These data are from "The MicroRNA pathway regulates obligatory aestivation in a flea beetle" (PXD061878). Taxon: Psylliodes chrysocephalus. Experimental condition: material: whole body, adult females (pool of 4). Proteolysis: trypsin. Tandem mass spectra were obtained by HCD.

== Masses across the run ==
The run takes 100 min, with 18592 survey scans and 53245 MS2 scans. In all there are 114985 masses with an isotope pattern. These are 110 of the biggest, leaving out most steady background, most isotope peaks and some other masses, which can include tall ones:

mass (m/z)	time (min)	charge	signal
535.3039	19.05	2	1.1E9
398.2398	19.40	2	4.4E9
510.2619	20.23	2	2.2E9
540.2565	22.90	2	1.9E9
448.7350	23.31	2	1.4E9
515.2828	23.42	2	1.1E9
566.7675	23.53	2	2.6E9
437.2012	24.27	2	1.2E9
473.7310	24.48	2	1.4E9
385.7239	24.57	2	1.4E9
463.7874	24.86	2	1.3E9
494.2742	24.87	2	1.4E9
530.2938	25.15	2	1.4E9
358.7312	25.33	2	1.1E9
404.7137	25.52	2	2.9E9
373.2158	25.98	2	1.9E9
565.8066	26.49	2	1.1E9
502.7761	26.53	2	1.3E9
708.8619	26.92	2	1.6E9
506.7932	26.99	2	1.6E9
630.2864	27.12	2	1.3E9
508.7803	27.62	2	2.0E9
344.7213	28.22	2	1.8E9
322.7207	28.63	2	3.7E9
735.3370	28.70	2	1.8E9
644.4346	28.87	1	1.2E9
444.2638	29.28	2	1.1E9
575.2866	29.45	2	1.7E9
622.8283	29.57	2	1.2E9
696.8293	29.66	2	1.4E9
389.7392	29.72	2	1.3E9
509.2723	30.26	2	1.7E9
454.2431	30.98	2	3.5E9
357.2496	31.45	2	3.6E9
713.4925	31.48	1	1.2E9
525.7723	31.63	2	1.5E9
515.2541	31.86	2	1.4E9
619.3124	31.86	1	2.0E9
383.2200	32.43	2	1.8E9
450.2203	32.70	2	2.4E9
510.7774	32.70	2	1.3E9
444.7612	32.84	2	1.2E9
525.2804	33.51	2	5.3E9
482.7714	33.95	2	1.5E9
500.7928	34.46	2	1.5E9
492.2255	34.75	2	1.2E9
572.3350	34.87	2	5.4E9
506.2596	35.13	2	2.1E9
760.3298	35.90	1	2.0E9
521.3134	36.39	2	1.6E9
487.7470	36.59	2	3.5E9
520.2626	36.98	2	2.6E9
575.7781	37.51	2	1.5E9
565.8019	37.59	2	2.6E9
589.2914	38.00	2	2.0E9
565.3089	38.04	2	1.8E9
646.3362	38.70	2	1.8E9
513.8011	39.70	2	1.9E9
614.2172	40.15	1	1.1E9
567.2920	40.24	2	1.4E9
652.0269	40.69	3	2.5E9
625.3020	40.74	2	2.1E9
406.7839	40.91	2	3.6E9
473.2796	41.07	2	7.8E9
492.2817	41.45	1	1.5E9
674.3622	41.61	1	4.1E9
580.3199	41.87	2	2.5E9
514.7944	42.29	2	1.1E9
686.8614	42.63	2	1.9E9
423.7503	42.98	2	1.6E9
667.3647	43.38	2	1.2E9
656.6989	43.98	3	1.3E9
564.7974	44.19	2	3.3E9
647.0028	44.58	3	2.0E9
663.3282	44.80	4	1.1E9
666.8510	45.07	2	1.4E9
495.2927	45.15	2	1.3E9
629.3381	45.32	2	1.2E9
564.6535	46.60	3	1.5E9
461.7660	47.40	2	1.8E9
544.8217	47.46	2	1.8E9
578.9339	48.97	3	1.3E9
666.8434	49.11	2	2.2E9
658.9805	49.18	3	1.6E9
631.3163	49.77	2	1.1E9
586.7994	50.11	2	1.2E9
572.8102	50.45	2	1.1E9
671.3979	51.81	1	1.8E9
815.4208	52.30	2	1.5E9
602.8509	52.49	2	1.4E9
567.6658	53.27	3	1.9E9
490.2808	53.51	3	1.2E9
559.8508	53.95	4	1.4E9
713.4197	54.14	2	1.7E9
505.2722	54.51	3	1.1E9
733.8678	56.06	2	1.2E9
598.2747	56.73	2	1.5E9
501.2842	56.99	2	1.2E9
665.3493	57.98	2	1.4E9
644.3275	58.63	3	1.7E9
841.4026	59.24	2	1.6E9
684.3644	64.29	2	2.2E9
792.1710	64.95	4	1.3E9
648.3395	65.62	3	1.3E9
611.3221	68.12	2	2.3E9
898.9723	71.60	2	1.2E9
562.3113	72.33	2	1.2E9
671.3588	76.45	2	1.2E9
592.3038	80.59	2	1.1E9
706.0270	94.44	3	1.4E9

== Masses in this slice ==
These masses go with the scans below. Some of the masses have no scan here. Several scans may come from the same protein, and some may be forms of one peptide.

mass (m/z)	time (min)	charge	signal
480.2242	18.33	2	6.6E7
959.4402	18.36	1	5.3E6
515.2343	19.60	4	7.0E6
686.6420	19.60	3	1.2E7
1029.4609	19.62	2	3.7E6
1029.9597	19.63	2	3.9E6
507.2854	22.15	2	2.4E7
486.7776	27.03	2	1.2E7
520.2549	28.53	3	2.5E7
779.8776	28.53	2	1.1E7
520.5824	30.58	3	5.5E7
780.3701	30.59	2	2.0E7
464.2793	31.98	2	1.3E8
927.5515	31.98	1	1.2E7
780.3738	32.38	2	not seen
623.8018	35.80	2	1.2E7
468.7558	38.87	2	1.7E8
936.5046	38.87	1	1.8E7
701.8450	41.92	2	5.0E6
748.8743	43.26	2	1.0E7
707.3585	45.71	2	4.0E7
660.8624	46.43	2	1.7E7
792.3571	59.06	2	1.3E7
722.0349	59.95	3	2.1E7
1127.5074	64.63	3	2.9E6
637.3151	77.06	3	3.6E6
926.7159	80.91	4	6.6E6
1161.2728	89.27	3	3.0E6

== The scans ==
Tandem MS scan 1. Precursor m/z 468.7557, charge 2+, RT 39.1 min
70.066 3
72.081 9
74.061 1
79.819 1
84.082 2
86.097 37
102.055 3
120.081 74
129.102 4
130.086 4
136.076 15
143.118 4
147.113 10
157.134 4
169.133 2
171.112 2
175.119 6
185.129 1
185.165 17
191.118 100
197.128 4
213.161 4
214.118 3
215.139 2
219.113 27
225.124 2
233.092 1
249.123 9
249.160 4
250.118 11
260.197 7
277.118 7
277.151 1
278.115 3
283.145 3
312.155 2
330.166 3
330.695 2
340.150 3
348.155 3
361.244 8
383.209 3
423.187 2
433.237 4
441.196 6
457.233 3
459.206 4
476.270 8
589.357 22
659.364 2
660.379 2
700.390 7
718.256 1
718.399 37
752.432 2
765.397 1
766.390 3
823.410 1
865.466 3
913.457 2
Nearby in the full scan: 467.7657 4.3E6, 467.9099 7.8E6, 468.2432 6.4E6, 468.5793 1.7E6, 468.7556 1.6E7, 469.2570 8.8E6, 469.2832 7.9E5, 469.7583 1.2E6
Ion assignments: y1 +K at 147.113; y2 +L at 260.197; y3 +T at 361.244; y4 +D at 476.270; y5 +L at 589.357; y6 +E at 718.399; y7 +F at 865.466; y7++ at 433.237; b2 +AF at 219.113; b3 +E at 348.155; y1-H2O at 129.102; y1-NH3 at 130.086; y6-H2O at 700.390; a2 at 191.118; internal-TL-H2O at 197.128; internal-TL at 215.139; internal-FE-CO at 249.123; internal-FE at 277.118; internal-LDT-H2O at 312.155; internal-LDT at 330.166; internal-ELDT at 459.206; imm. T at 74.061; imm. K-NH3 at 84.082; imm. L/I at 86.097; imm. E at 102.055; imm. F at 120.081
Likeliest peptide: AFELDTLK
Reliability: 0.99

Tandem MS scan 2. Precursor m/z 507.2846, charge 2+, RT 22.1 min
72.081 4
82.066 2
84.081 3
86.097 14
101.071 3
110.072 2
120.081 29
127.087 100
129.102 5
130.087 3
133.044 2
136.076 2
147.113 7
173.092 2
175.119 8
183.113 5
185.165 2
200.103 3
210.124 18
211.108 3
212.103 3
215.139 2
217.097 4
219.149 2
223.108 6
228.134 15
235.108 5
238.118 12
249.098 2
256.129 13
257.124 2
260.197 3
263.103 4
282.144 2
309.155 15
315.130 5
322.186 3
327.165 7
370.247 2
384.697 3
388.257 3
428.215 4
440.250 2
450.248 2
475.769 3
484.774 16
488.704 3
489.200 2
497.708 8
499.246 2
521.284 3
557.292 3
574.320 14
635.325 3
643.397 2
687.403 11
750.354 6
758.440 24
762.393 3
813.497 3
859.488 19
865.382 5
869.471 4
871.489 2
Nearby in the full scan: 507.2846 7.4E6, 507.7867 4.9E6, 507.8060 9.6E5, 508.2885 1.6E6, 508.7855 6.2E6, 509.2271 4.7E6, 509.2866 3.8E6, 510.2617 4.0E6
Ion assignments: y1 +K at 147.113; y2 +I at 260.197; y3 +Q at 388.257; y5 +GE at 574.320; y6 +I at 687.403; y7 +A at 758.440; y8 +T at 859.488; b2 +[Carbamidomethyl]-PT at 256.129; b3 +A at 327.165; b4 +I at 440.250; y1-H2O at 129.102; y1-NH3 at 130.087; y3-H2O at 370.247; y5-NH3 at 557.292; b2-H2O at 238.118; b3-H2O at 309.155; a1 at 127.087; a2 at 228.134; internal-TA at 173.092; internal-GEQ at 315.130; internal-IGEQ at 428.215; imm. K-NH3 at 84.081; imm. L/I at 86.097; imm. Q at 101.071
Likeliest peptide: [Carbamidomethyl]-PTAIGEQIK
Reliability: 0.80

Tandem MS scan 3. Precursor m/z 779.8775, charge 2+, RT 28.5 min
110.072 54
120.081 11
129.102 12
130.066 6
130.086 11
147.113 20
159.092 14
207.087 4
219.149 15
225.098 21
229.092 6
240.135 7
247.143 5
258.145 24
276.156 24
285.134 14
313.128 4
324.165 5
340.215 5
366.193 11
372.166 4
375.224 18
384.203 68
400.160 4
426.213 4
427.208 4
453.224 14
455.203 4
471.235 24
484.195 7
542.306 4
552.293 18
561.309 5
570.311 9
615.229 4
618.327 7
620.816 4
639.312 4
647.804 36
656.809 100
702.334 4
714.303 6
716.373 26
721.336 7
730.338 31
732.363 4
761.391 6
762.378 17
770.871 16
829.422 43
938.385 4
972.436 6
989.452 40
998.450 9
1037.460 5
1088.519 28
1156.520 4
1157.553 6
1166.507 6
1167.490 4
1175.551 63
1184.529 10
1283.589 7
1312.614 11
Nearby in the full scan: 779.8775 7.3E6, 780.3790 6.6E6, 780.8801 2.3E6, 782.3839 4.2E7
Ion assignments: y1 +K at 147.113; y2 +E at 276.156; y3 +V at 375.224; y4 +W at 561.309; y5 +G at 618.327; y6 +N at 732.363; y7 +P at 829.422; y8 +C[Carbamidomethyl] at 989.452; y9 +V at 1088.519; y10 +S at 1175.551; y11 +H at 1312.614; y11++ at 656.809; b2 +VF at 247.143; b3 +H at 384.203; b4 +S at 471.235; b6 +VC[Carbamidomethyl] at 730.338; b9 +PNG at 998.450; b10 +W at 1184.529; b11 +V at 1283.589; y1-H2O at 129.102; y1-NH3 at 130.086; y2-H2O at 258.145; y11-H2O++ at 647.804; y12-H2O++ at 721.336; b3-H2O at 366.193; b4-H2O at 453.224; b5-H2O at 552.293; a2 at 219.149; a6 at 702.334; p-H2O++ at 770.871; internal-HS-H2O at 207.087; internal-HS at 225.098; internal-FH at 285.134; internal-HSV at 324.165; internal-FHS at 372.166; internal-PNGW at 455.203; internal-HSVC[Carbamidomethyl] at 484.195; imm. H at 110.072; imm. F at 120.081; imm. W at 159.092
Likeliest peptide: VFHSVC[Carbamidomethyl]PNGWVEK
Reliability: 0.99

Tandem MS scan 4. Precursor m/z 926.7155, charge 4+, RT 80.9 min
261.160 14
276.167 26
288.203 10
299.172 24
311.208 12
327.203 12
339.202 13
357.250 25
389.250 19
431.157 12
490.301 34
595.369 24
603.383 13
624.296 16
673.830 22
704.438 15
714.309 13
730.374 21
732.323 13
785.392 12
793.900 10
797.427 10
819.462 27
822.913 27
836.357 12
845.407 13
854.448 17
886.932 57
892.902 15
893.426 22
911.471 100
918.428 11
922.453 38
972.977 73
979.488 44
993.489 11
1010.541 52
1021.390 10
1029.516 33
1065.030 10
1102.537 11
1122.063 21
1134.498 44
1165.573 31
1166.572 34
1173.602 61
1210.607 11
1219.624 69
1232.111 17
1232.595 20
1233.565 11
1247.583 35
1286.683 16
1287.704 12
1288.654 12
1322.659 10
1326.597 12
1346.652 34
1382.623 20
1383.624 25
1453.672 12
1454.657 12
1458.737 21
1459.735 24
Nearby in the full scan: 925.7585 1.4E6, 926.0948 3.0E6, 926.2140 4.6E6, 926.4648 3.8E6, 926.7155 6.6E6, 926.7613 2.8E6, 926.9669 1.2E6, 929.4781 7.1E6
Ion assignments: y2 +IR at 288.203; y5 +GHI at 595.369; y7 +SD at 797.427; y8 +G at 854.448; y9 +G at 911.471; y10 +V at 1010.541; y11 +Y at 1173.602; y12 +I at 1286.683; y14 +GD at 1458.737; y15++ +Q at 793.900; y17++ +GE at 886.932; y18++ +A at 922.453; y19++ +T at 972.977; y20++ +I at 1029.516; y21++ +A at 1065.030; y22++ +N at 1122.063; b8 at 918.428; b10 +TD at 1134.498; b11 +I at 1247.583; b12 +V at 1346.652; b13 +I at 1459.735; y15-NH3++ at 785.392; y24-NH3++ at 1219.624; internal-INA at 299.172; internal-VIN at 327.203
Likeliest peptide: LILDSSC[Carbamidomethyl]ETDIVINAITAGEQGDIYVGGSDGHIIR with an M+2 precursor
Reliability: 0.99

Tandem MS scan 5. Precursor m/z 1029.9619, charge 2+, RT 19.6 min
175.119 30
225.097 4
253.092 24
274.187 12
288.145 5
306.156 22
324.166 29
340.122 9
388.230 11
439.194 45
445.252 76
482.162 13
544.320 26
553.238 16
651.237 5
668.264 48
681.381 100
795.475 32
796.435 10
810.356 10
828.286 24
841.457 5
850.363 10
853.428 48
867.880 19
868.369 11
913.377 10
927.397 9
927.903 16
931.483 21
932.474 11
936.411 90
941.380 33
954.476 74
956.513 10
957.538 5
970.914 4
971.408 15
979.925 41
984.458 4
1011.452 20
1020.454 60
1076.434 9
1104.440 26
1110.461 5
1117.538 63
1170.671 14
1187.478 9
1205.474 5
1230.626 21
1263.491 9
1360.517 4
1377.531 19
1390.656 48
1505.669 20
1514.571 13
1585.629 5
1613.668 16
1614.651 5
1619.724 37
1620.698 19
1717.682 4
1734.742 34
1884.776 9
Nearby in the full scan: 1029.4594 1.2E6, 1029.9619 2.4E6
Ion assignments: y1 +R at 175.119; y2 +V at 274.187; y3 +N at 388.230; y4 +G at 445.252; y5 +V at 544.320; y6 +H at 681.381; y8 +GD at 853.428; y9 +T at 954.476; y10 +Y at 1117.538; y11 +L at 1230.626; y12 +C[Carbamidomethyl] at 1390.656; y13 +D at 1505.669; y14 +N at 1619.724; y14++ at 810.356; y15 +D at 1734.742; y15++ at 867.880; y16++ +H at 936.411; y17++ +S at 979.925; b3 +VSH at 324.166; b4 +D at 439.194; b5 +N at 553.238; b6 +D at 668.264; b7 +C[Carbamidomethyl] at 828.286; b8 +L at 941.380; b9 +Y at 1104.440; b12 +TGD at 1377.531; b14 +HV at 1613.668; y16-H2O++ at 927.397; y16-NH3++ at 927.903; y17-H2O++ at 970.914; y17-NH3++ at 971.408; b3-H2O at 306.156; b6-NH3 at 651.237; b10-H2O at 1187.478; b12-NH3 at 1360.517; a8 at 913.377; p-H2O++ at 1020.454; internal-SH at 225.097; internal-HD at 253.092; internal-SHD at 340.122; internal-HDND at 482.162
Likeliest peptide: VSHDNDC[Carbamidomethyl]LYTGDHVGNVR with an M+1 precursor
Reliability: 0.99

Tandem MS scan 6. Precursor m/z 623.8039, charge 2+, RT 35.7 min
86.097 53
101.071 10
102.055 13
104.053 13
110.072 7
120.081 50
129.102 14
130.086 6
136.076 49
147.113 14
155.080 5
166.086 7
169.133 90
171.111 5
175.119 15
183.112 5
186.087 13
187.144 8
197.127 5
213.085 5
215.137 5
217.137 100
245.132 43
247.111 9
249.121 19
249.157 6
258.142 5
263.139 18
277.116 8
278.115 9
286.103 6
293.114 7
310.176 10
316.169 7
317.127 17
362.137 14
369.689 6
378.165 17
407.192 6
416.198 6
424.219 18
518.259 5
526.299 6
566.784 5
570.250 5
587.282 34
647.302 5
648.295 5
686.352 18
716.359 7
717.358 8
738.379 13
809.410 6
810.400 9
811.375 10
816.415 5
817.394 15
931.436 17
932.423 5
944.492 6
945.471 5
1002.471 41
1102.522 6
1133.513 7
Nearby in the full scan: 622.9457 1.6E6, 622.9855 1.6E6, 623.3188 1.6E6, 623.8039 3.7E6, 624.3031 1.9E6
Ion assignments: y1 +K at 147.113; y2 +Y at 310.176; y3 +N at 424.219; y4 +Y at 587.282; y5 +V at 686.352; y6 +M at 817.394; y7 +N at 931.436; y8 +A at 1002.471; y9 +M at 1133.513; b2 +LM at 245.132; b3 +A at 316.169; y1-H2O at 129.102; y1-NH3 at 130.086; y3-NH3 at 407.192; a2 at 217.137; internal-AN at 186.087; internal-VY at 263.139; internal-YN at 278.115; internal-MAN at 317.127; internal-ANMV at 416.198; imm. L/I at 86.097; imm. M at 104.053; imm. Y at 136.076
Likeliest peptide: LMANMVYNYK
Reliability: 0.99

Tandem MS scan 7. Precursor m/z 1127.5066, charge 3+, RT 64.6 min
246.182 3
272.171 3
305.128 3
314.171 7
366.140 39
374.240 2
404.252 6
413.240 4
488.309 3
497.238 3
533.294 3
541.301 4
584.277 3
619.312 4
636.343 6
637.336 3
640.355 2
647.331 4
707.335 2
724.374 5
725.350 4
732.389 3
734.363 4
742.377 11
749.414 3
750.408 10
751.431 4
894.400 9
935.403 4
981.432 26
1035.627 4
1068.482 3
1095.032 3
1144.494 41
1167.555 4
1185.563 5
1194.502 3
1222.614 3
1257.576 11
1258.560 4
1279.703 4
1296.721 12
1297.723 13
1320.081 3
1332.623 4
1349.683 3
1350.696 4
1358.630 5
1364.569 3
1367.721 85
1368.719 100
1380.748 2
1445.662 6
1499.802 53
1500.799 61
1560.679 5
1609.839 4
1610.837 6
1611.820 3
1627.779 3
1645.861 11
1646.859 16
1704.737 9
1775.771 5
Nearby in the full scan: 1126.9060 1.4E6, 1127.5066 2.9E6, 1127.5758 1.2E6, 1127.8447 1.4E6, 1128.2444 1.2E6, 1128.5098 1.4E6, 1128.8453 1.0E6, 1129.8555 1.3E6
Ion assignments: y2 +VK at 246.182; y4 +GT at 404.252; y5 +E at 533.294; y6 +N at 647.331; y7 +S at 734.363; y8 +C[Carbamidomethyl] at 894.400; y9 +S at 981.432; y10 +Y at 1144.494; y11 +I at 1257.576; y12 +T at 1358.630; y13 +S at 1445.662; y14 +D at 1560.679; y16 +GS at 1704.737; y17 +A at 1775.771; y24++ at 1320.081; b3 +LAE at 314.171; b4 +V at 413.240; b5 +Q at 541.301; b7 +SN at 742.377; b11 at 1185.563; b12 +F at 1332.623; b7-H2O at 724.374; b7-NH3 at 725.350; b10-H2O at 1068.482; b11-H2O at 1167.555
Likeliest peptide: LAEVQSNPC[Carbamidomethyl]SVFC[Carbamidomethyl]LAGSDSTIYSC[Carbamidomethyl]SNEGTVK
Reliability: 0.99

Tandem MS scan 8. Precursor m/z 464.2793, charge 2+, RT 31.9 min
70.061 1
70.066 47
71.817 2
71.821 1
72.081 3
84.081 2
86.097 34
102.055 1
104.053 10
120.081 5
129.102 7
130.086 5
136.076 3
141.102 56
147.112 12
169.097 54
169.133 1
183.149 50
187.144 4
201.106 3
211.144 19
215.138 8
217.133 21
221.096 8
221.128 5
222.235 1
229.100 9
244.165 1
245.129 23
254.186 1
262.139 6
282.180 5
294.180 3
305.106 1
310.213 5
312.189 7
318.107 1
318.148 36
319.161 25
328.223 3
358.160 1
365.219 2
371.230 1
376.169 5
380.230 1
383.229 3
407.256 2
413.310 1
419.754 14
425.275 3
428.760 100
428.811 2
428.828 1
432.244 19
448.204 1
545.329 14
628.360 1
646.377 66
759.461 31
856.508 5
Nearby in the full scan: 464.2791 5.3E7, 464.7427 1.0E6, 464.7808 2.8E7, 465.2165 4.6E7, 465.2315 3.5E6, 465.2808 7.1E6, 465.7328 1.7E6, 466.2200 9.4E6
Ion assignments: y1 +K at 147.112; y2 +D at 262.139; y3 +G at 319.161; y4 +I at 432.244; y5 +L at 545.329; y6 +T at 646.377; y7 +I at 759.461; y7++ at 380.230; y8 +P at 856.508; y8++ at 428.760; b2 +AP at 169.097; b3 +I at 282.180; b4 +T at 383.229; y1-H2O at 129.102; y1-NH3 at 130.086; y6-H2O at 628.360; y7-H2O++ at 371.230; y8-H2O++ at 419.754; b4-H2O at 365.219; a2 at 141.102; a3 at 254.186; internal-PI-CO at 183.149; internal-IT-CO at 187.144; internal-PI at 211.144; internal-IT at 215.138; internal-PIT-H2O at 294.180; internal-ITL-H2O at 310.213; internal-PIT at 312.189; internal-ITL at 328.223; internal-PITL at 425.275; imm. P at 70.066; imm. K-NH3 at 84.081; imm. L/I at 86.097
Likeliest peptide: APITLIGDK
Reliability: 0.99

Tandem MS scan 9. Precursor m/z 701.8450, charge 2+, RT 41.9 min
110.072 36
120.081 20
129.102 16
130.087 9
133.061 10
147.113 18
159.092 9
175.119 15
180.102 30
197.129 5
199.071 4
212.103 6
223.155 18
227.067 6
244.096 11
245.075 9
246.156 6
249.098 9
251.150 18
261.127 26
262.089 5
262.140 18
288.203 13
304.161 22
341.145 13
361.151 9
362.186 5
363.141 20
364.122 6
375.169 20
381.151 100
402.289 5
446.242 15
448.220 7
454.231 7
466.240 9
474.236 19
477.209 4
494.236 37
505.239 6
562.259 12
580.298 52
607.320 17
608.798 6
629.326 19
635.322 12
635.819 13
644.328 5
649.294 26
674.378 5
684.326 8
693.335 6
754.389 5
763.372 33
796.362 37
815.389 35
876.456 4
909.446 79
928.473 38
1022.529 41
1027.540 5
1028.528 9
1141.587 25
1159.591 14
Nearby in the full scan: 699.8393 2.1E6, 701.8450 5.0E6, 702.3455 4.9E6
Ion assignments: y1 +K at 147.113; y2 +D at 262.140; y3 +W at 448.220; y4 +G at 505.239; y5 +G at 562.259; y6 +S at 649.294; y7 +F at 796.362; y8 +L at 909.446; y9 +I at 1022.529; y10 +H at 1159.591; y10++ at 580.298; y11++ +Q at 644.328; b2 +DQ at 244.096; b3 +H at 381.151; b4 +I at 494.236; b5 +L at 607.320; b6 +F at 754.389; y1-H2O at 129.102; y1-NH3 at 130.087; y10-H2O at 1141.587; y11-H2O++ at 635.322; y11-NH3++ at 635.819; b2-NH3 at 227.067; b3-H2O at 363.141; b3-NH3 at 364.122; b4-NH3 at 477.209; a4 at 466.240; internal-HI-CO at 223.155; internal-HI at 251.150; imm. H at 110.072; imm. F at 120.081; imm. W at 159.092
Likeliest peptide: DQHILFSGGWDK
Reliability: 0.90

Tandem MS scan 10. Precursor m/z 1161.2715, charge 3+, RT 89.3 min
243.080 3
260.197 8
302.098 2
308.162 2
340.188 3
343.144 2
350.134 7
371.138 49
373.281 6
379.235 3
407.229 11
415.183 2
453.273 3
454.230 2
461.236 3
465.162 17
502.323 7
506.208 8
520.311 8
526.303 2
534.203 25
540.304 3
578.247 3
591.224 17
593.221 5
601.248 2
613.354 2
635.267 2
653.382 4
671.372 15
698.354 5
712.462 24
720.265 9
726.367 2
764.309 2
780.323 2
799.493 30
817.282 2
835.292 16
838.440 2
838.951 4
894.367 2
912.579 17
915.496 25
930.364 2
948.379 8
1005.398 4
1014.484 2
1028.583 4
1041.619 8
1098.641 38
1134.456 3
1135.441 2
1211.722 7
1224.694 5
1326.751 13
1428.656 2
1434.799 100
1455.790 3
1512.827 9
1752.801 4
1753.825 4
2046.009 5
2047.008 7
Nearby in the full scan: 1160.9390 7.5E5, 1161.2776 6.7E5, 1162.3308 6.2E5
Ion assignments: no ion series assigned
Likeliest peptide: not identified

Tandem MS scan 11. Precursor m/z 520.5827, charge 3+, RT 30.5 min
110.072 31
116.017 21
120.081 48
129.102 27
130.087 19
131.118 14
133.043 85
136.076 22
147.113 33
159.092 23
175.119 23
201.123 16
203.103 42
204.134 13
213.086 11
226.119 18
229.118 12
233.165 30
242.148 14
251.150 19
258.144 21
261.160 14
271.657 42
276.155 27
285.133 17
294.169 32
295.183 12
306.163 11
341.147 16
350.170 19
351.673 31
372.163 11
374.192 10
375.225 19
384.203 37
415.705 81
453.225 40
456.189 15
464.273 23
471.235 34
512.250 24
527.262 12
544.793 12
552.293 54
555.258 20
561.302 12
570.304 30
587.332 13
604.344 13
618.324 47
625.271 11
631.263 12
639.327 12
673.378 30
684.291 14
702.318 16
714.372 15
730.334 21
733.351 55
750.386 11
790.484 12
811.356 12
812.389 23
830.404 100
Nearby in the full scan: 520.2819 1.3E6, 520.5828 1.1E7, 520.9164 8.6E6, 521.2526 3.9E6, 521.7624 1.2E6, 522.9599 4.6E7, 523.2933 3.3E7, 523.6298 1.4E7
Relative to scan 3, this peptide measures about 0.99 Da heavier. The peaks in common include scan 3's b3, b4, b6, y1, y2, y3, y4 and y5. Shifted by that mass: scan 3's y6 to 733.351, y7 to 830.404.
Ion assignments: y1 +K at 147.113; y2 +E at 276.155; y3 +V at 375.225; y4 +W at 561.302; y5 +G at 618.324; y6 +N[Deamidated] at 733.351; y7 +P at 830.404; y7++ at 415.705; b3 +VFH at 384.203; b4 +S at 471.235; b5 +V at 570.304; b6 +C[Carbamidomethyl] at 730.334; y1-H2O at 129.102; y1-NH3 at 130.087; y2-H2O at 258.144; y7-H2O at 812.389; b4-H2O at 453.225; b5-H2O at 552.293; internal-VE-CO at 201.123; internal-PN[Deamidated] at 213.086; internal-VE at 229.118; internal-FH at 285.133; internal-FHS at 372.163; internal-PN[Deamidated]GW at 456.189; internal-PN[Deamidated]GWV at 555.258; imm. H at 110.072; imm. F at 120.081; imm. C(cam) at 133.043; imm. W at 159.092
Likeliest peptide: VFHSVC[Carbamidomethyl]PN[Deamidated]GWVEK
Reliability: 0.99

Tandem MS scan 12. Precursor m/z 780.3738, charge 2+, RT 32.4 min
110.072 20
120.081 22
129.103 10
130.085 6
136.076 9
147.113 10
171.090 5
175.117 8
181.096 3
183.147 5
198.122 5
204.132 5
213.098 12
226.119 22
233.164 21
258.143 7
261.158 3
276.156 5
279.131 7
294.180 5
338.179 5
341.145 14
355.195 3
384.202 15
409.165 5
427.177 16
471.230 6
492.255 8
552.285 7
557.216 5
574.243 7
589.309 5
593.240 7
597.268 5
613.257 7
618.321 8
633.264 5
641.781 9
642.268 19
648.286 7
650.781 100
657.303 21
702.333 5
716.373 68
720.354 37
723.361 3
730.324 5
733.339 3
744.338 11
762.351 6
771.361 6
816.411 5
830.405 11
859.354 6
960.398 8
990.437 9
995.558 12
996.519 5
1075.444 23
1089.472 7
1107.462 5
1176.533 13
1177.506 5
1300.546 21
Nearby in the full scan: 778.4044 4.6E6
The same neutral mass as scan 11, at another charge, but 2 min later. Shared peaks include that scan's b3, b4, b6, y1, y2, y5, y6 and y7.
Ion assignments: y1 +K at 147.113; y2 +E at 276.156; y5 +GWV at 618.321; y6 +N[Deamidated] at 733.339; y7 +P at 830.405; y8 +C[Carbamidomethyl] at 990.437; y10 +SV at 1176.533; y11++ +H at 657.303; b3 +VFH at 384.202; b4 +S at 471.230; b6 +VC[Carbamidomethyl] at 730.324; y1-H2O at 129.103; y1-NH3 at 130.085; y2-H2O at 258.143; y11-H2O++ at 648.286; b5-H2O at 552.285; a6 at 702.333; p-H2O++ at 771.361; imm. H at 110.072; imm. F at 120.081
Likeliest peptide: VFHSVC[Carbamidomethyl]PN[Deamidated]GWVEK
Reliability: 0.90

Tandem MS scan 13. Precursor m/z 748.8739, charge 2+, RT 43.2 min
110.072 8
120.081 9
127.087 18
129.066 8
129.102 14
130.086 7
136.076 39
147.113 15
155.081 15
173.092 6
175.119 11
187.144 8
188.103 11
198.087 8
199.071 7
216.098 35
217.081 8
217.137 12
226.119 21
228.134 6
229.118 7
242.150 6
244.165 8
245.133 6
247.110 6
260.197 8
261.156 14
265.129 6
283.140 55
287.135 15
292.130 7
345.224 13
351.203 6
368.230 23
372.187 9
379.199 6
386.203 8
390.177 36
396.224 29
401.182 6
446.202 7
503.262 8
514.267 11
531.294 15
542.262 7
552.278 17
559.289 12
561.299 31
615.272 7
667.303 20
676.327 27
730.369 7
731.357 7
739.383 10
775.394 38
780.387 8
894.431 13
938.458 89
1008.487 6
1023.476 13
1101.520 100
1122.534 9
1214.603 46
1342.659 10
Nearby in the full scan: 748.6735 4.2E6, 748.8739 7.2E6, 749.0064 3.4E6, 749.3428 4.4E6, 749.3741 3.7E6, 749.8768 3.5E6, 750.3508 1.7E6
Ion assignments: y1 +R at 175.119; y3 +GL at 345.224; y5 +SE at 561.299; y6 +D at 676.327; y7 +V at 775.394; y8 +Y at 938.458; y9 +Y at 1101.520; y10 +L at 1214.603; y11 +Q at 1342.659; b2 +GP at 155.081; b3 +Q at 283.140; b4 +L at 396.224; b5 +Y at 559.289; b9 at 1023.476; b3-H2O at 265.129; b4-NH3 at 379.199; b5-NH3 at 542.262; a2 at 127.087; a4 at 368.230; a5 at 531.294; internal-SE-H2O at 199.071; internal-SE at 217.081; internal-PQ at 226.119; internal-QL at 242.150; imm. Y at 136.076
Likeliest peptide: GPQLYYVDSEGLR
Reliability: 0.99

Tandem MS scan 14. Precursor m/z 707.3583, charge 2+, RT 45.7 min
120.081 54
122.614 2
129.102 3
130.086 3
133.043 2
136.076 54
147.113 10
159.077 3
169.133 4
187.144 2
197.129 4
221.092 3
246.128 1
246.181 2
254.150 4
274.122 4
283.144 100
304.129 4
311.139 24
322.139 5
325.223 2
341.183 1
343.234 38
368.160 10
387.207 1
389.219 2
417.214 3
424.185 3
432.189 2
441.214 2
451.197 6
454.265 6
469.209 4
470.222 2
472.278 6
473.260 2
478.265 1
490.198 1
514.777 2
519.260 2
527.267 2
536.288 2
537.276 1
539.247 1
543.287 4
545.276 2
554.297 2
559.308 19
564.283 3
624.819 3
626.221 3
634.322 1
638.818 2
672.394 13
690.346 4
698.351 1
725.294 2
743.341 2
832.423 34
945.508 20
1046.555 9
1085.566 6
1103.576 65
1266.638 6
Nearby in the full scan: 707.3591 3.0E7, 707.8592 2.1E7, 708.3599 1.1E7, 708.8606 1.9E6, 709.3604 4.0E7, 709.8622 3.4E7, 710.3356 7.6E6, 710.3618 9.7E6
Ion assignments: y1 +K at 147.113; y2 +V at 246.181; y3 +P at 343.234; y4 +E at 472.278; y5 +S at 559.308; y6 +I at 672.394; y7 +C[Carbamidomethyl] at 832.423; y8 +L at 945.508; y8++ at 473.260; y9 +T at 1046.555; y10 +G at 1103.576; y11 +Y at 1266.638; b2 +FY at 311.139; b3 +G at 368.160; b4 +T at 469.209; y1-H2O at 129.102; y1-NH3 at 130.086; y3-H2O at 325.223; y4-H2O at 454.265; y9-H2O++ at 514.777; y10-H2O at 1085.566; y10-H2O++ at 543.287; y11-H2O++ at 624.819; b4-H2O at 451.197; b5-H2O at 564.283; a2 at 283.144; a4 at 441.214; p-H2O++ at 698.351; internal-GT at 159.077; internal-PV-CO at 169.133; internal-PV at 197.129; internal-YG at 221.092; internal-LC[Carbamidomethyl]-CO at 246.128; internal-LC[Carbamidomethyl] at 274.122; internal-YGT-H2O at 304.129; internal-YGT at 322.139; internal-LC[Carbamidomethyl]I at 387.207; internal-GTLC[Carbamidomethyl] at 432.189; internal-C[Carbamidomethyl]ISE at 490.198; imm. F at 120.081; imm. C(cam) at 133.043; imm. Y at 136.076
Likeliest peptide: FYGTLC[Carbamidomethyl]ISEPVK
Reliability: 0.99

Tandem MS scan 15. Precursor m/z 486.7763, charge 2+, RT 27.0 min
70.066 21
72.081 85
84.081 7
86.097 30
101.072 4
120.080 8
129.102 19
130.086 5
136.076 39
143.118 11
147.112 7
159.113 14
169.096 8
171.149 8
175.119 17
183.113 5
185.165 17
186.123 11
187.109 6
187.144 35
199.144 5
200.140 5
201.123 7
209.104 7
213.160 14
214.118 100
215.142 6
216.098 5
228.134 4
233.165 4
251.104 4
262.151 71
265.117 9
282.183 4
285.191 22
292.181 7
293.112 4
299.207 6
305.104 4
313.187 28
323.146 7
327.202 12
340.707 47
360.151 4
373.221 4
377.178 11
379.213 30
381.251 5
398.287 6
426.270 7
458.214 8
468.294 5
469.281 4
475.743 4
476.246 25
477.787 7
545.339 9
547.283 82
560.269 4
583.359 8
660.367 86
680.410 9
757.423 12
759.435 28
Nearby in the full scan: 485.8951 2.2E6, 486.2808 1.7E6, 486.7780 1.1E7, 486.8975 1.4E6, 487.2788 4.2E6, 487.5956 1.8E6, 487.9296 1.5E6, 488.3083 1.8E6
Ion assignments: y1 +R at 175.119; y2 +S at 262.151; y3 +D at 377.178; y4 +V at 476.246; y5 +A at 547.283; y6 +L at 660.367; y7 +V at 759.435; b3 +GGV at 214.118; b4 +V at 313.187; b5 +L at 426.270; y3-NH3 at 360.151; a3 at 186.123; a4 at 285.191; internal-VV-CO at 171.149; internal-VL-CO at 185.165; internal-VV at 199.144; internal-VL at 213.160; imm. V at 72.081; imm. L/I at 86.097
Likeliest peptide: GGVVLAVDSR
Reliability: 0.99

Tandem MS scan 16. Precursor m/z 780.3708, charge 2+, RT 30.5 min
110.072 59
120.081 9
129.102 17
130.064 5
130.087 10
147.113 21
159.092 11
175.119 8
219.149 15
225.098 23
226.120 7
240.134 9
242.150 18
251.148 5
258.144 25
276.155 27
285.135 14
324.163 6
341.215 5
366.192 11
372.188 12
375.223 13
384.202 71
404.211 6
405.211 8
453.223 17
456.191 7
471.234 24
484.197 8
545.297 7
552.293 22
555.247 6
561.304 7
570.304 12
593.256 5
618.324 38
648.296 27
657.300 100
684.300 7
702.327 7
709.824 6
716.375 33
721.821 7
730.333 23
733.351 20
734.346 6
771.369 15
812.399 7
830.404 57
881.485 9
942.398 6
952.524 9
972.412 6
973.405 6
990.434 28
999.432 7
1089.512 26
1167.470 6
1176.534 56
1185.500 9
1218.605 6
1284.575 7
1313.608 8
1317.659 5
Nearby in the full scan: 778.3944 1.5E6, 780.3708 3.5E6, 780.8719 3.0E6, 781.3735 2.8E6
The same neutral mass as scan 11, in a different charge state and at about the same time. The peaks in common include that scan's b6, y1, y2, y3, y4, y5, y6 and y7.
Ion assignments: y1 +K at 147.113; y2 +E at 276.155; y3 +V at 375.223; y4 +W at 561.304; y5 +G at 618.324; y6 +N[Deamidated] at 733.351; y7 +P at 830.404; y8 +C[Carbamidomethyl] at 990.434; y9 +V at 1089.512; y10 +S at 1176.534; y11++ +H at 657.300; b3 +VFH at 384.202; b4 +S at 471.234; b5 +V at 570.304; b6 +C[Carbamidomethyl] at 730.333; b9 +PN[Deamidated]G at 999.432; b10++ +W at 593.256; b11 +V at 1284.575; y1-H2O at 129.102; y1-NH3 at 130.087; y2-H2O at 258.144; y7-H2O at 812.399; y8-NH3 at 973.405; y11-H2O++ at 648.296; b3-H2O at 366.192; b4-H2O at 453.223; b5-H2O at 552.293; a2 at 219.149; p-H2O++ at 771.369; internal-HS at 225.098; internal-FH at 285.135; internal-PN[Deamidated]GW at 456.191; internal-HSVC[Carbamidomethyl] at 484.197; internal-PN[Deamidated]GWVE at 684.300; imm. H at 110.072; imm. F at 120.081; imm. W at 159.092
Likeliest peptide: VFHSVC[Carbamidomethyl]PN[Deamidated]GWVEK
Reliability: 0.99

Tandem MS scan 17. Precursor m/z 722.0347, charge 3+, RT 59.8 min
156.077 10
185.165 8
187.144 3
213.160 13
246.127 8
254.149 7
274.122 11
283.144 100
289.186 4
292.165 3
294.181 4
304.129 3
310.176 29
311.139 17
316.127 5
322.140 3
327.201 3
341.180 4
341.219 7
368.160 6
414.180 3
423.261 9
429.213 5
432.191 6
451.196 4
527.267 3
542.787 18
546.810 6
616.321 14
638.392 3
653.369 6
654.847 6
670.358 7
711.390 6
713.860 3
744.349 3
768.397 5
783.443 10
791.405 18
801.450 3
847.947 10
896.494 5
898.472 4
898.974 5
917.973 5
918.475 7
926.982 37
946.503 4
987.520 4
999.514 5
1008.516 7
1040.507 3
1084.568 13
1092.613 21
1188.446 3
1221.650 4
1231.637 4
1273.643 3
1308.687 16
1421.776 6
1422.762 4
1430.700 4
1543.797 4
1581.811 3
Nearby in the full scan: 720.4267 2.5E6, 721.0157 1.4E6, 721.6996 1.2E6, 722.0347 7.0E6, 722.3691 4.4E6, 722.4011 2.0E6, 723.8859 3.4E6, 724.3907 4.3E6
Ion assignments: y2 +YK at 310.176; y3 +I at 423.261; y5 +MV at 653.369; y6 +D at 768.397; y7 +K at 896.494; y9 +PV at 1092.613; y9++ at 546.810; y10 +E at 1221.650; y11 +S at 1308.687; y11++ at 654.847; y12 +I at 1421.776; y12++ at 711.390; y13 +C[Carbamidomethyl] at 1581.811; y13++ at 791.405; y14++ +L at 847.947; y15++ +T at 898.472; y16++ +G at 926.982; y17++ +Y at 1008.516; b2 +FY at 311.139; b3 +G at 368.160; y2-H2O at 292.165; y16-H2O++ at 917.973; y17-H2O++ at 999.514; b4-H2O at 451.196; a2 at 283.144; internal-VI-CO at 185.165; internal-VI at 213.160; internal-LC[Carbamidomethyl]-CO at 246.127; internal-LC[Carbamidomethyl] at 274.122; internal-YGT-H2O at 304.129; internal-YGT at 322.140; internal-GTLC[Carbamidomethyl] at 432.191; internal-PVKDMV at 670.358; y15++ isotope at 898.974; y16-H2O++ isotope at 918.475
Likeliest peptide: FYGTLC[Carbamidomethyl]ISEPVKDMVIYK with an M+1 precursor
Reliability: 0.99

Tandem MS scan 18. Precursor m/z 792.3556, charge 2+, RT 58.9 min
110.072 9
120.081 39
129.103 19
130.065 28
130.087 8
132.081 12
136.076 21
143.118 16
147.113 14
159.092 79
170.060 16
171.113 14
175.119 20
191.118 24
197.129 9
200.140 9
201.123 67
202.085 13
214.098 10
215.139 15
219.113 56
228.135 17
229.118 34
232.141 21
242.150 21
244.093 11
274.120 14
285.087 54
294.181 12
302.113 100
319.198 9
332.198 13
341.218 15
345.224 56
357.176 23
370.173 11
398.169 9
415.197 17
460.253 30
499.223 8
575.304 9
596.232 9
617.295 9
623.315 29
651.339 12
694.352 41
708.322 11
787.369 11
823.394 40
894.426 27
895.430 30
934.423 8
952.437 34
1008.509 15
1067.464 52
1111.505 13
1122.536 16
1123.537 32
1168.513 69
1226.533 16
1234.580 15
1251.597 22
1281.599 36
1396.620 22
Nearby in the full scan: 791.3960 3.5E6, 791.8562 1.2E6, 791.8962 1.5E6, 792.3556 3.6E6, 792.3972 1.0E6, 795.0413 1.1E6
Ion assignments: y1 +R at 175.119; y2 +G at 232.141; y3 +L at 345.224; y4 +D at 460.253; y5 +Y at 623.315; y6 +A at 694.352; y7 +E at 823.394; y8 +E at 952.437; y9 +D at 1067.464; y10 +T at 1168.513; y11 +L at 1281.599; y12 +D at 1396.620; b2 +WD at 302.113; b3 +L at 415.197; y8-H2O at 934.423; a2 at 274.120; internal-LG-CO at 143.118; internal-LG at 171.113; internal-LT-H2O at 197.129; internal-DL-CO at 201.123; internal-LT at 215.139; internal-DL at 229.118; imm. Y at 136.076; imm. W at 159.092
Likeliest peptide: WDLTDEEAYDLGR with an M+1 precursor
Reliability: 0.99

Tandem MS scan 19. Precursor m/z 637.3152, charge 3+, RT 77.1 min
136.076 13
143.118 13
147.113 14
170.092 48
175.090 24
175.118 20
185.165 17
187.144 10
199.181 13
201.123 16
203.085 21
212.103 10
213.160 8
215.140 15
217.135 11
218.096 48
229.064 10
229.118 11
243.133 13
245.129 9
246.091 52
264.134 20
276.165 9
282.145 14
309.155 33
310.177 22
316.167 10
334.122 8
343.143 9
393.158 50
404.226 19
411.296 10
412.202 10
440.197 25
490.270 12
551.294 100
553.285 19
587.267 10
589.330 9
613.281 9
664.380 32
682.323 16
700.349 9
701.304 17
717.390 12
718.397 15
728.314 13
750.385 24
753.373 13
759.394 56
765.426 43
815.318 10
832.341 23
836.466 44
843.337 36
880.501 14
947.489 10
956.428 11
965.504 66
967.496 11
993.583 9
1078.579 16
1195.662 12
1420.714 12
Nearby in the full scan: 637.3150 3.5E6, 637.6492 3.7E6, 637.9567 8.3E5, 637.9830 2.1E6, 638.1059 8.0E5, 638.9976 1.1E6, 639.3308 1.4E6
Ion assignments: y1 +R at 175.118; y2 +T at 276.165; y3 +Q at 404.226; y4 +F at 551.294; y5 +I at 664.380; y6 +T at 765.426; y7 +A at 836.466; y8 +E at 965.504; y9 +I at 1078.579; y12 +PNM at 1420.714; y13++ +P at 759.394; b2 +NM at 246.091; b3 +F at 393.158; b5 +PP at 587.267; b6 +N at 701.304; b7 +M at 832.341; y8-H2O at 947.489; y13-H2O++ at 750.385; b2-NH3 at 229.064; b7-NH3 at 815.318; a2 at 218.096; internal-TI-CO at 187.144; internal-PN at 212.103; internal-TI at 215.140; internal-FP-CO at 217.135; internal-IE at 243.133; internal-FP at 245.129; internal-PPN at 309.155; internal-PNM at 343.143; internal-PPNM at 440.197; internal-PPNMIE at 682.323
Likeliest peptide: NMFPPNMIEATIFQTR
Reliability: 0.99

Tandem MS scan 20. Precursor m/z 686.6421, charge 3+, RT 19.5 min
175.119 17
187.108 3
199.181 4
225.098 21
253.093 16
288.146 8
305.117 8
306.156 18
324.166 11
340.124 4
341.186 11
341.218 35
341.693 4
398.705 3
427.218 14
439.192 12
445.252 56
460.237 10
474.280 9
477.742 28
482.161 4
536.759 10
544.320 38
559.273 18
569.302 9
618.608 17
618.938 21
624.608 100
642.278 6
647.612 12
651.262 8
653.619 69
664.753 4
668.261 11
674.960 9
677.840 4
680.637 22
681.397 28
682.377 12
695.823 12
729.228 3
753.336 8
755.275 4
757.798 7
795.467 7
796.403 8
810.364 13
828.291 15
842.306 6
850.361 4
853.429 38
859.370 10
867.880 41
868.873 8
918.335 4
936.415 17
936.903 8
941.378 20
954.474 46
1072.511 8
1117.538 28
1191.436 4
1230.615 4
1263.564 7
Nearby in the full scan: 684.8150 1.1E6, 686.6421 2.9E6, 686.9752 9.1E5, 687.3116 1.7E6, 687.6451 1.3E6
Ion assignments: y1 +R at 175.119; y4 +GNV at 445.252; y5 +V at 544.320; y7 +DH at 796.403; y7++ at 398.705; y8 +G at 853.429; y8++ at 427.218; y9 +T at 954.474; y9++ at 477.742; y10 +Y at 1117.538; y10++ at 559.273; y11 +L at 1230.615; y12++ +C[Carbamidomethyl] at 695.823; y13++ +D at 753.336; y14++ +N at 810.364; y15++ +D at 867.880; y16++ +H at 936.415; y16+++ at 624.608; y17+++ +S at 653.619; b2 +VS at 187.108; b3 +H at 324.166; b4 +D at 439.192; b6 +ND at 668.261; b7 +C[Carbamidomethyl] at 828.291; b8 +L at 941.378; b13++ at 757.798; y15-NH3++ at 859.370; b3-H2O at 306.156; p-H2O+++ at 680.637; internal-SH at 225.098; internal-HD at 253.093; internal-SHD at 340.124; internal-HDND at 482.161
Likeliest peptide: VSHDNDC[Carbamidomethyl]LYTGDHVGNVR
Reliability: 0.99

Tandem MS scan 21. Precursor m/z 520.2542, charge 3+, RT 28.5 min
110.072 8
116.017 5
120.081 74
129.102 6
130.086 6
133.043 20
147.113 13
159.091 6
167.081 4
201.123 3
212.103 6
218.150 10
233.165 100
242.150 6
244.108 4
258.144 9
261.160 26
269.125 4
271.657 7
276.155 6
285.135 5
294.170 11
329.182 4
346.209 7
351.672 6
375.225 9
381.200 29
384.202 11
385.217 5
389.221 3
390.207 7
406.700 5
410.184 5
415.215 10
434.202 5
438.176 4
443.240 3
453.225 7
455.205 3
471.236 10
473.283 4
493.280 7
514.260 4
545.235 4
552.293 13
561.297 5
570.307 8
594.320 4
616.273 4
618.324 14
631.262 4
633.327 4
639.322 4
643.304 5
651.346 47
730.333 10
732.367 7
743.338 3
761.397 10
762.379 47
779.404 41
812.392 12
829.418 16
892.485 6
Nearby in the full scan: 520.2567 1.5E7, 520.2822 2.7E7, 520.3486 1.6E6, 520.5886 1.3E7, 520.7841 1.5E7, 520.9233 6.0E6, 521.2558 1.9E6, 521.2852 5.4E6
Same neutral mass as scan 3, at another charge and at about the same time. Recurring here: that scan's b6, y1, y2, y3, y4, y5, y6 and y7.
Ion assignments: y1 +K at 147.113; y2 +E at 276.155; y3 +V at 375.225; y4 +W at 561.297; y5 +G at 618.324; y6 +N at 732.367; y7 +P at 829.418; y7++ at 415.215; b3 +VFH at 384.202; b4 +S at 471.236; b5 +V at 570.307; b6 +C[Carbamidomethyl] at 730.333; y1-H2O at 129.102; y1-NH3 at 130.086; y2-H2O at 258.144; y7-NH3 at 812.392; y7-NH3++ at 406.700; b4-H2O at 453.225; b5-H2O at 552.293; a4 at 443.240; internal-PNG at 269.125; internal-PNGW at 455.205; imm. H at 110.072; imm. F at 120.081; imm. C(cam) at 133.043; imm. W at 159.091
Likeliest peptide: VFHSVC[Carbamidomethyl]PNGWVEK
Reliability: 0.99
Probable co-eluting peptide: FLQGTFQAK (2+, m/z 520.28): y2 at 218.150; b2 at 261.160; y3 at 346.209; b3 at 389.221; y4 at 493.280; y6 at 651.346; y7 at 779.404; y8 at 892.485

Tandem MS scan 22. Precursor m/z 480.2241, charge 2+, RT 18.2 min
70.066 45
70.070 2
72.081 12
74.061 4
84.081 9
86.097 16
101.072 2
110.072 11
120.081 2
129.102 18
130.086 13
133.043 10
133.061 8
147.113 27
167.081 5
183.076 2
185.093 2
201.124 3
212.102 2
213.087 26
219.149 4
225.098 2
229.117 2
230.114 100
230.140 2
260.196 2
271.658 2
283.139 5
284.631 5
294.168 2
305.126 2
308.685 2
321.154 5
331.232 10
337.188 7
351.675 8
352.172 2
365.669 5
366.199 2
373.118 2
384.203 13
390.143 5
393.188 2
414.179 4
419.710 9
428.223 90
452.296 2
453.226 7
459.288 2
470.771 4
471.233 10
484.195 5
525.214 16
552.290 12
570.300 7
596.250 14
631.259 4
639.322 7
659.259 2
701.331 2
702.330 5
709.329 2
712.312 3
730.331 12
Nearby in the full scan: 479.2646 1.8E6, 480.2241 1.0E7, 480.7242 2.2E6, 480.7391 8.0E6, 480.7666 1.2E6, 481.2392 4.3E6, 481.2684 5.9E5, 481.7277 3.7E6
Relative to scan 3, the neutral mass is about 599.31 Da lighter. The peaks in common include scan 3's b3, b4 and b6. Shifted by that mass: scan 3's y6 to 133.061 (y1 here), y7 to 230.114 (y2 here), y8 to 390.143 (y3 here).
Ion assignments: y1 +N at 133.061; y2 +P at 230.114; y3 +C[Carbamidomethyl] at 390.143; b3 +VFH at 384.203; b4 +S at 471.233; b5 +V at 570.300; b6 +C[Carbamidomethyl] at 730.331; b6++ at 365.669; y2-H2O at 212.102; y2-NH3 at 213.087; y3-NH3 at 373.118; b4-H2O at 453.226; b5-H2O at 552.290; b6-H2O at 712.312; a2 at 219.149; internal-HS at 225.098; internal-HSVC[Carbamidomethyl] at 484.195; imm. P at 70.066; imm. V at 72.081; imm. H at 110.072; imm. F at 120.081; imm. C(cam) at 133.043
Likeliest peptide: VFHSVC[Carbamidomethyl]PN
Reliability: 0.98

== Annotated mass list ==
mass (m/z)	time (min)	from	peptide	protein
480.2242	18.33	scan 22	VFHSVC[Carbamidomethyl]PN	Cytochrome c oxidase subunit (A0A9P0G7T2)
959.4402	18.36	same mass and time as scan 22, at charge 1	VFHSVC[Carbamidomethyl]PN	Cytochrome c oxidase subunit (A0A9P0G7T2)
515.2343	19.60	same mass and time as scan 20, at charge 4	VSHDNDC[Carbamidomethyl]LYTGDHVGNVR	Uncharacterized protein (A0A9P0CU43)
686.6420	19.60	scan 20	VSHDNDC[Carbamidomethyl]LYTGDHVGNVR	Uncharacterized protein (A0A9P0CU43)
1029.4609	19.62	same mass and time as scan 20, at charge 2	VSHDNDC[Carbamidomethyl]LYTGDHVGNVR	Uncharacterized protein (A0A9P0CU43)
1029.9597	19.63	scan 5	VSHDNDC[Carbamidomethyl]LYTGDHVGNVR with an M+1 precursor	Uncharacterized protein (A0A9P0CU43)
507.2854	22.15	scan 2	[Carbamidomethyl]-PTAIGEQIK (uncertain)	Cytochrome c oxidase subunit (A0A9P0G7T2), if the peptide is right
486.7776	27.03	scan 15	GGVVLAVDSR	Proteasome subunit beta (A0A9P0GI51)
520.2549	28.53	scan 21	VFHSVC[Carbamidomethyl]PNGWVEK	Cytochrome c oxidase subunit (A0A9P0G7T2)
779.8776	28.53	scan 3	VFHSVC[Carbamidomethyl]PNGWVEK	Cytochrome c oxidase subunit (A0A9P0G7T2)
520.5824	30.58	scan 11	VFHSVC[Carbamidomethyl]PN[Deamidated]GWVEK	Cytochrome c oxidase subunit (A0A9P0G7T2)
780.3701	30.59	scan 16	VFHSVC[Carbamidomethyl]PN[Deamidated]GWVEK	Cytochrome c oxidase subunit (A0A9P0G7T2)
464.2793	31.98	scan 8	APITLIGDK	Uncharacterized protein (A0A9P0CU43)
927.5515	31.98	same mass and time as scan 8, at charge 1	APITLIGDK	Uncharacterized protein (A0A9P0CU43)
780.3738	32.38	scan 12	VFHSVC[Carbamidomethyl]PN[Deamidated]GWVEK	Cytochrome c oxidase subunit (A0A9P0G7T2)
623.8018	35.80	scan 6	LMANMVYNYK	Proteasome subunit beta (A0A9P0GI51)
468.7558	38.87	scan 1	AFELDTLK	Uncharacterized protein (A0A9P0CU43)
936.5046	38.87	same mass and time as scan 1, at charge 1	AFELDTLK	Uncharacterized protein (A0A9P0CU43)
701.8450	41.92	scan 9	DQHILFSGGWDK	Uncharacterized protein (A0A9P0CU43)
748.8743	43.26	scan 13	GPQLYYVDSEGLR	Proteasome subunit beta (A0A9P0GI51)
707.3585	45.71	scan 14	FYGTLC[Carbamidomethyl]ISEPVK	Uncharacterized protein (A0A9P0CU43)
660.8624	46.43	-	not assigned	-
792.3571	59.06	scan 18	WDLTDEEAYDLGR with an M+1 precursor	Proteasome subunit beta (A0A9P0GI51)
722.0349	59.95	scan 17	FYGTLC[Carbamidomethyl]ISEPVKDMVIYK with an M+1 precursor	Uncharacterized protein (A0A9P0CU43)
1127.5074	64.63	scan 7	LAEVQSNPC[Carbamidomethyl]SVFC[Carbamidomethyl]LAGSDSTIYSC[Carbamidomethyl]SNEGTVK	Uncharacterized protein (A0A9P0CU43)
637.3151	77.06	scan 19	NMFPPNMIEATIFQTR	Amino acid transporter (A0A9P0DFJ9)
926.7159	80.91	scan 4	LILDSSC[Carbamidomethyl]ETDIVINAITAGEQGDIYVGGSDGHIIR with an M+2 precursor	Uncharacterized protein (A0A9P0CU43)
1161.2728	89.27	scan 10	not assigned	-

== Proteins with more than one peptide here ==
- Scans 1, 4, 5, 7, 8, 9, 14, 17 and 20: 8 peptides of Uncharacterized protein (PSYICH_LOCUS9059, A0A9P0CU43). These scans cover residues 48-86, 102-119, 126-143, 177-185, 232-243 and 255-289 of its 293 residues.
- Scans 3, 11, 12, 16, 21 and 22: 2 peptides of Cytochrome c oxidase subunit (PSYICH_LOCUS486, A0A9P0G7T2). These scans cover residues 54-66 of its 80 residues. Scan 2 may belong here too.
- Scans 6, 13, 15 and 18: 4 peptides of Proteasome subunit beta (PSYICH_LOCUS10432, A0A9P0GI51). These scans cover residues 80-89, 152-161, 178-190 and 215-227 of its 279 residues.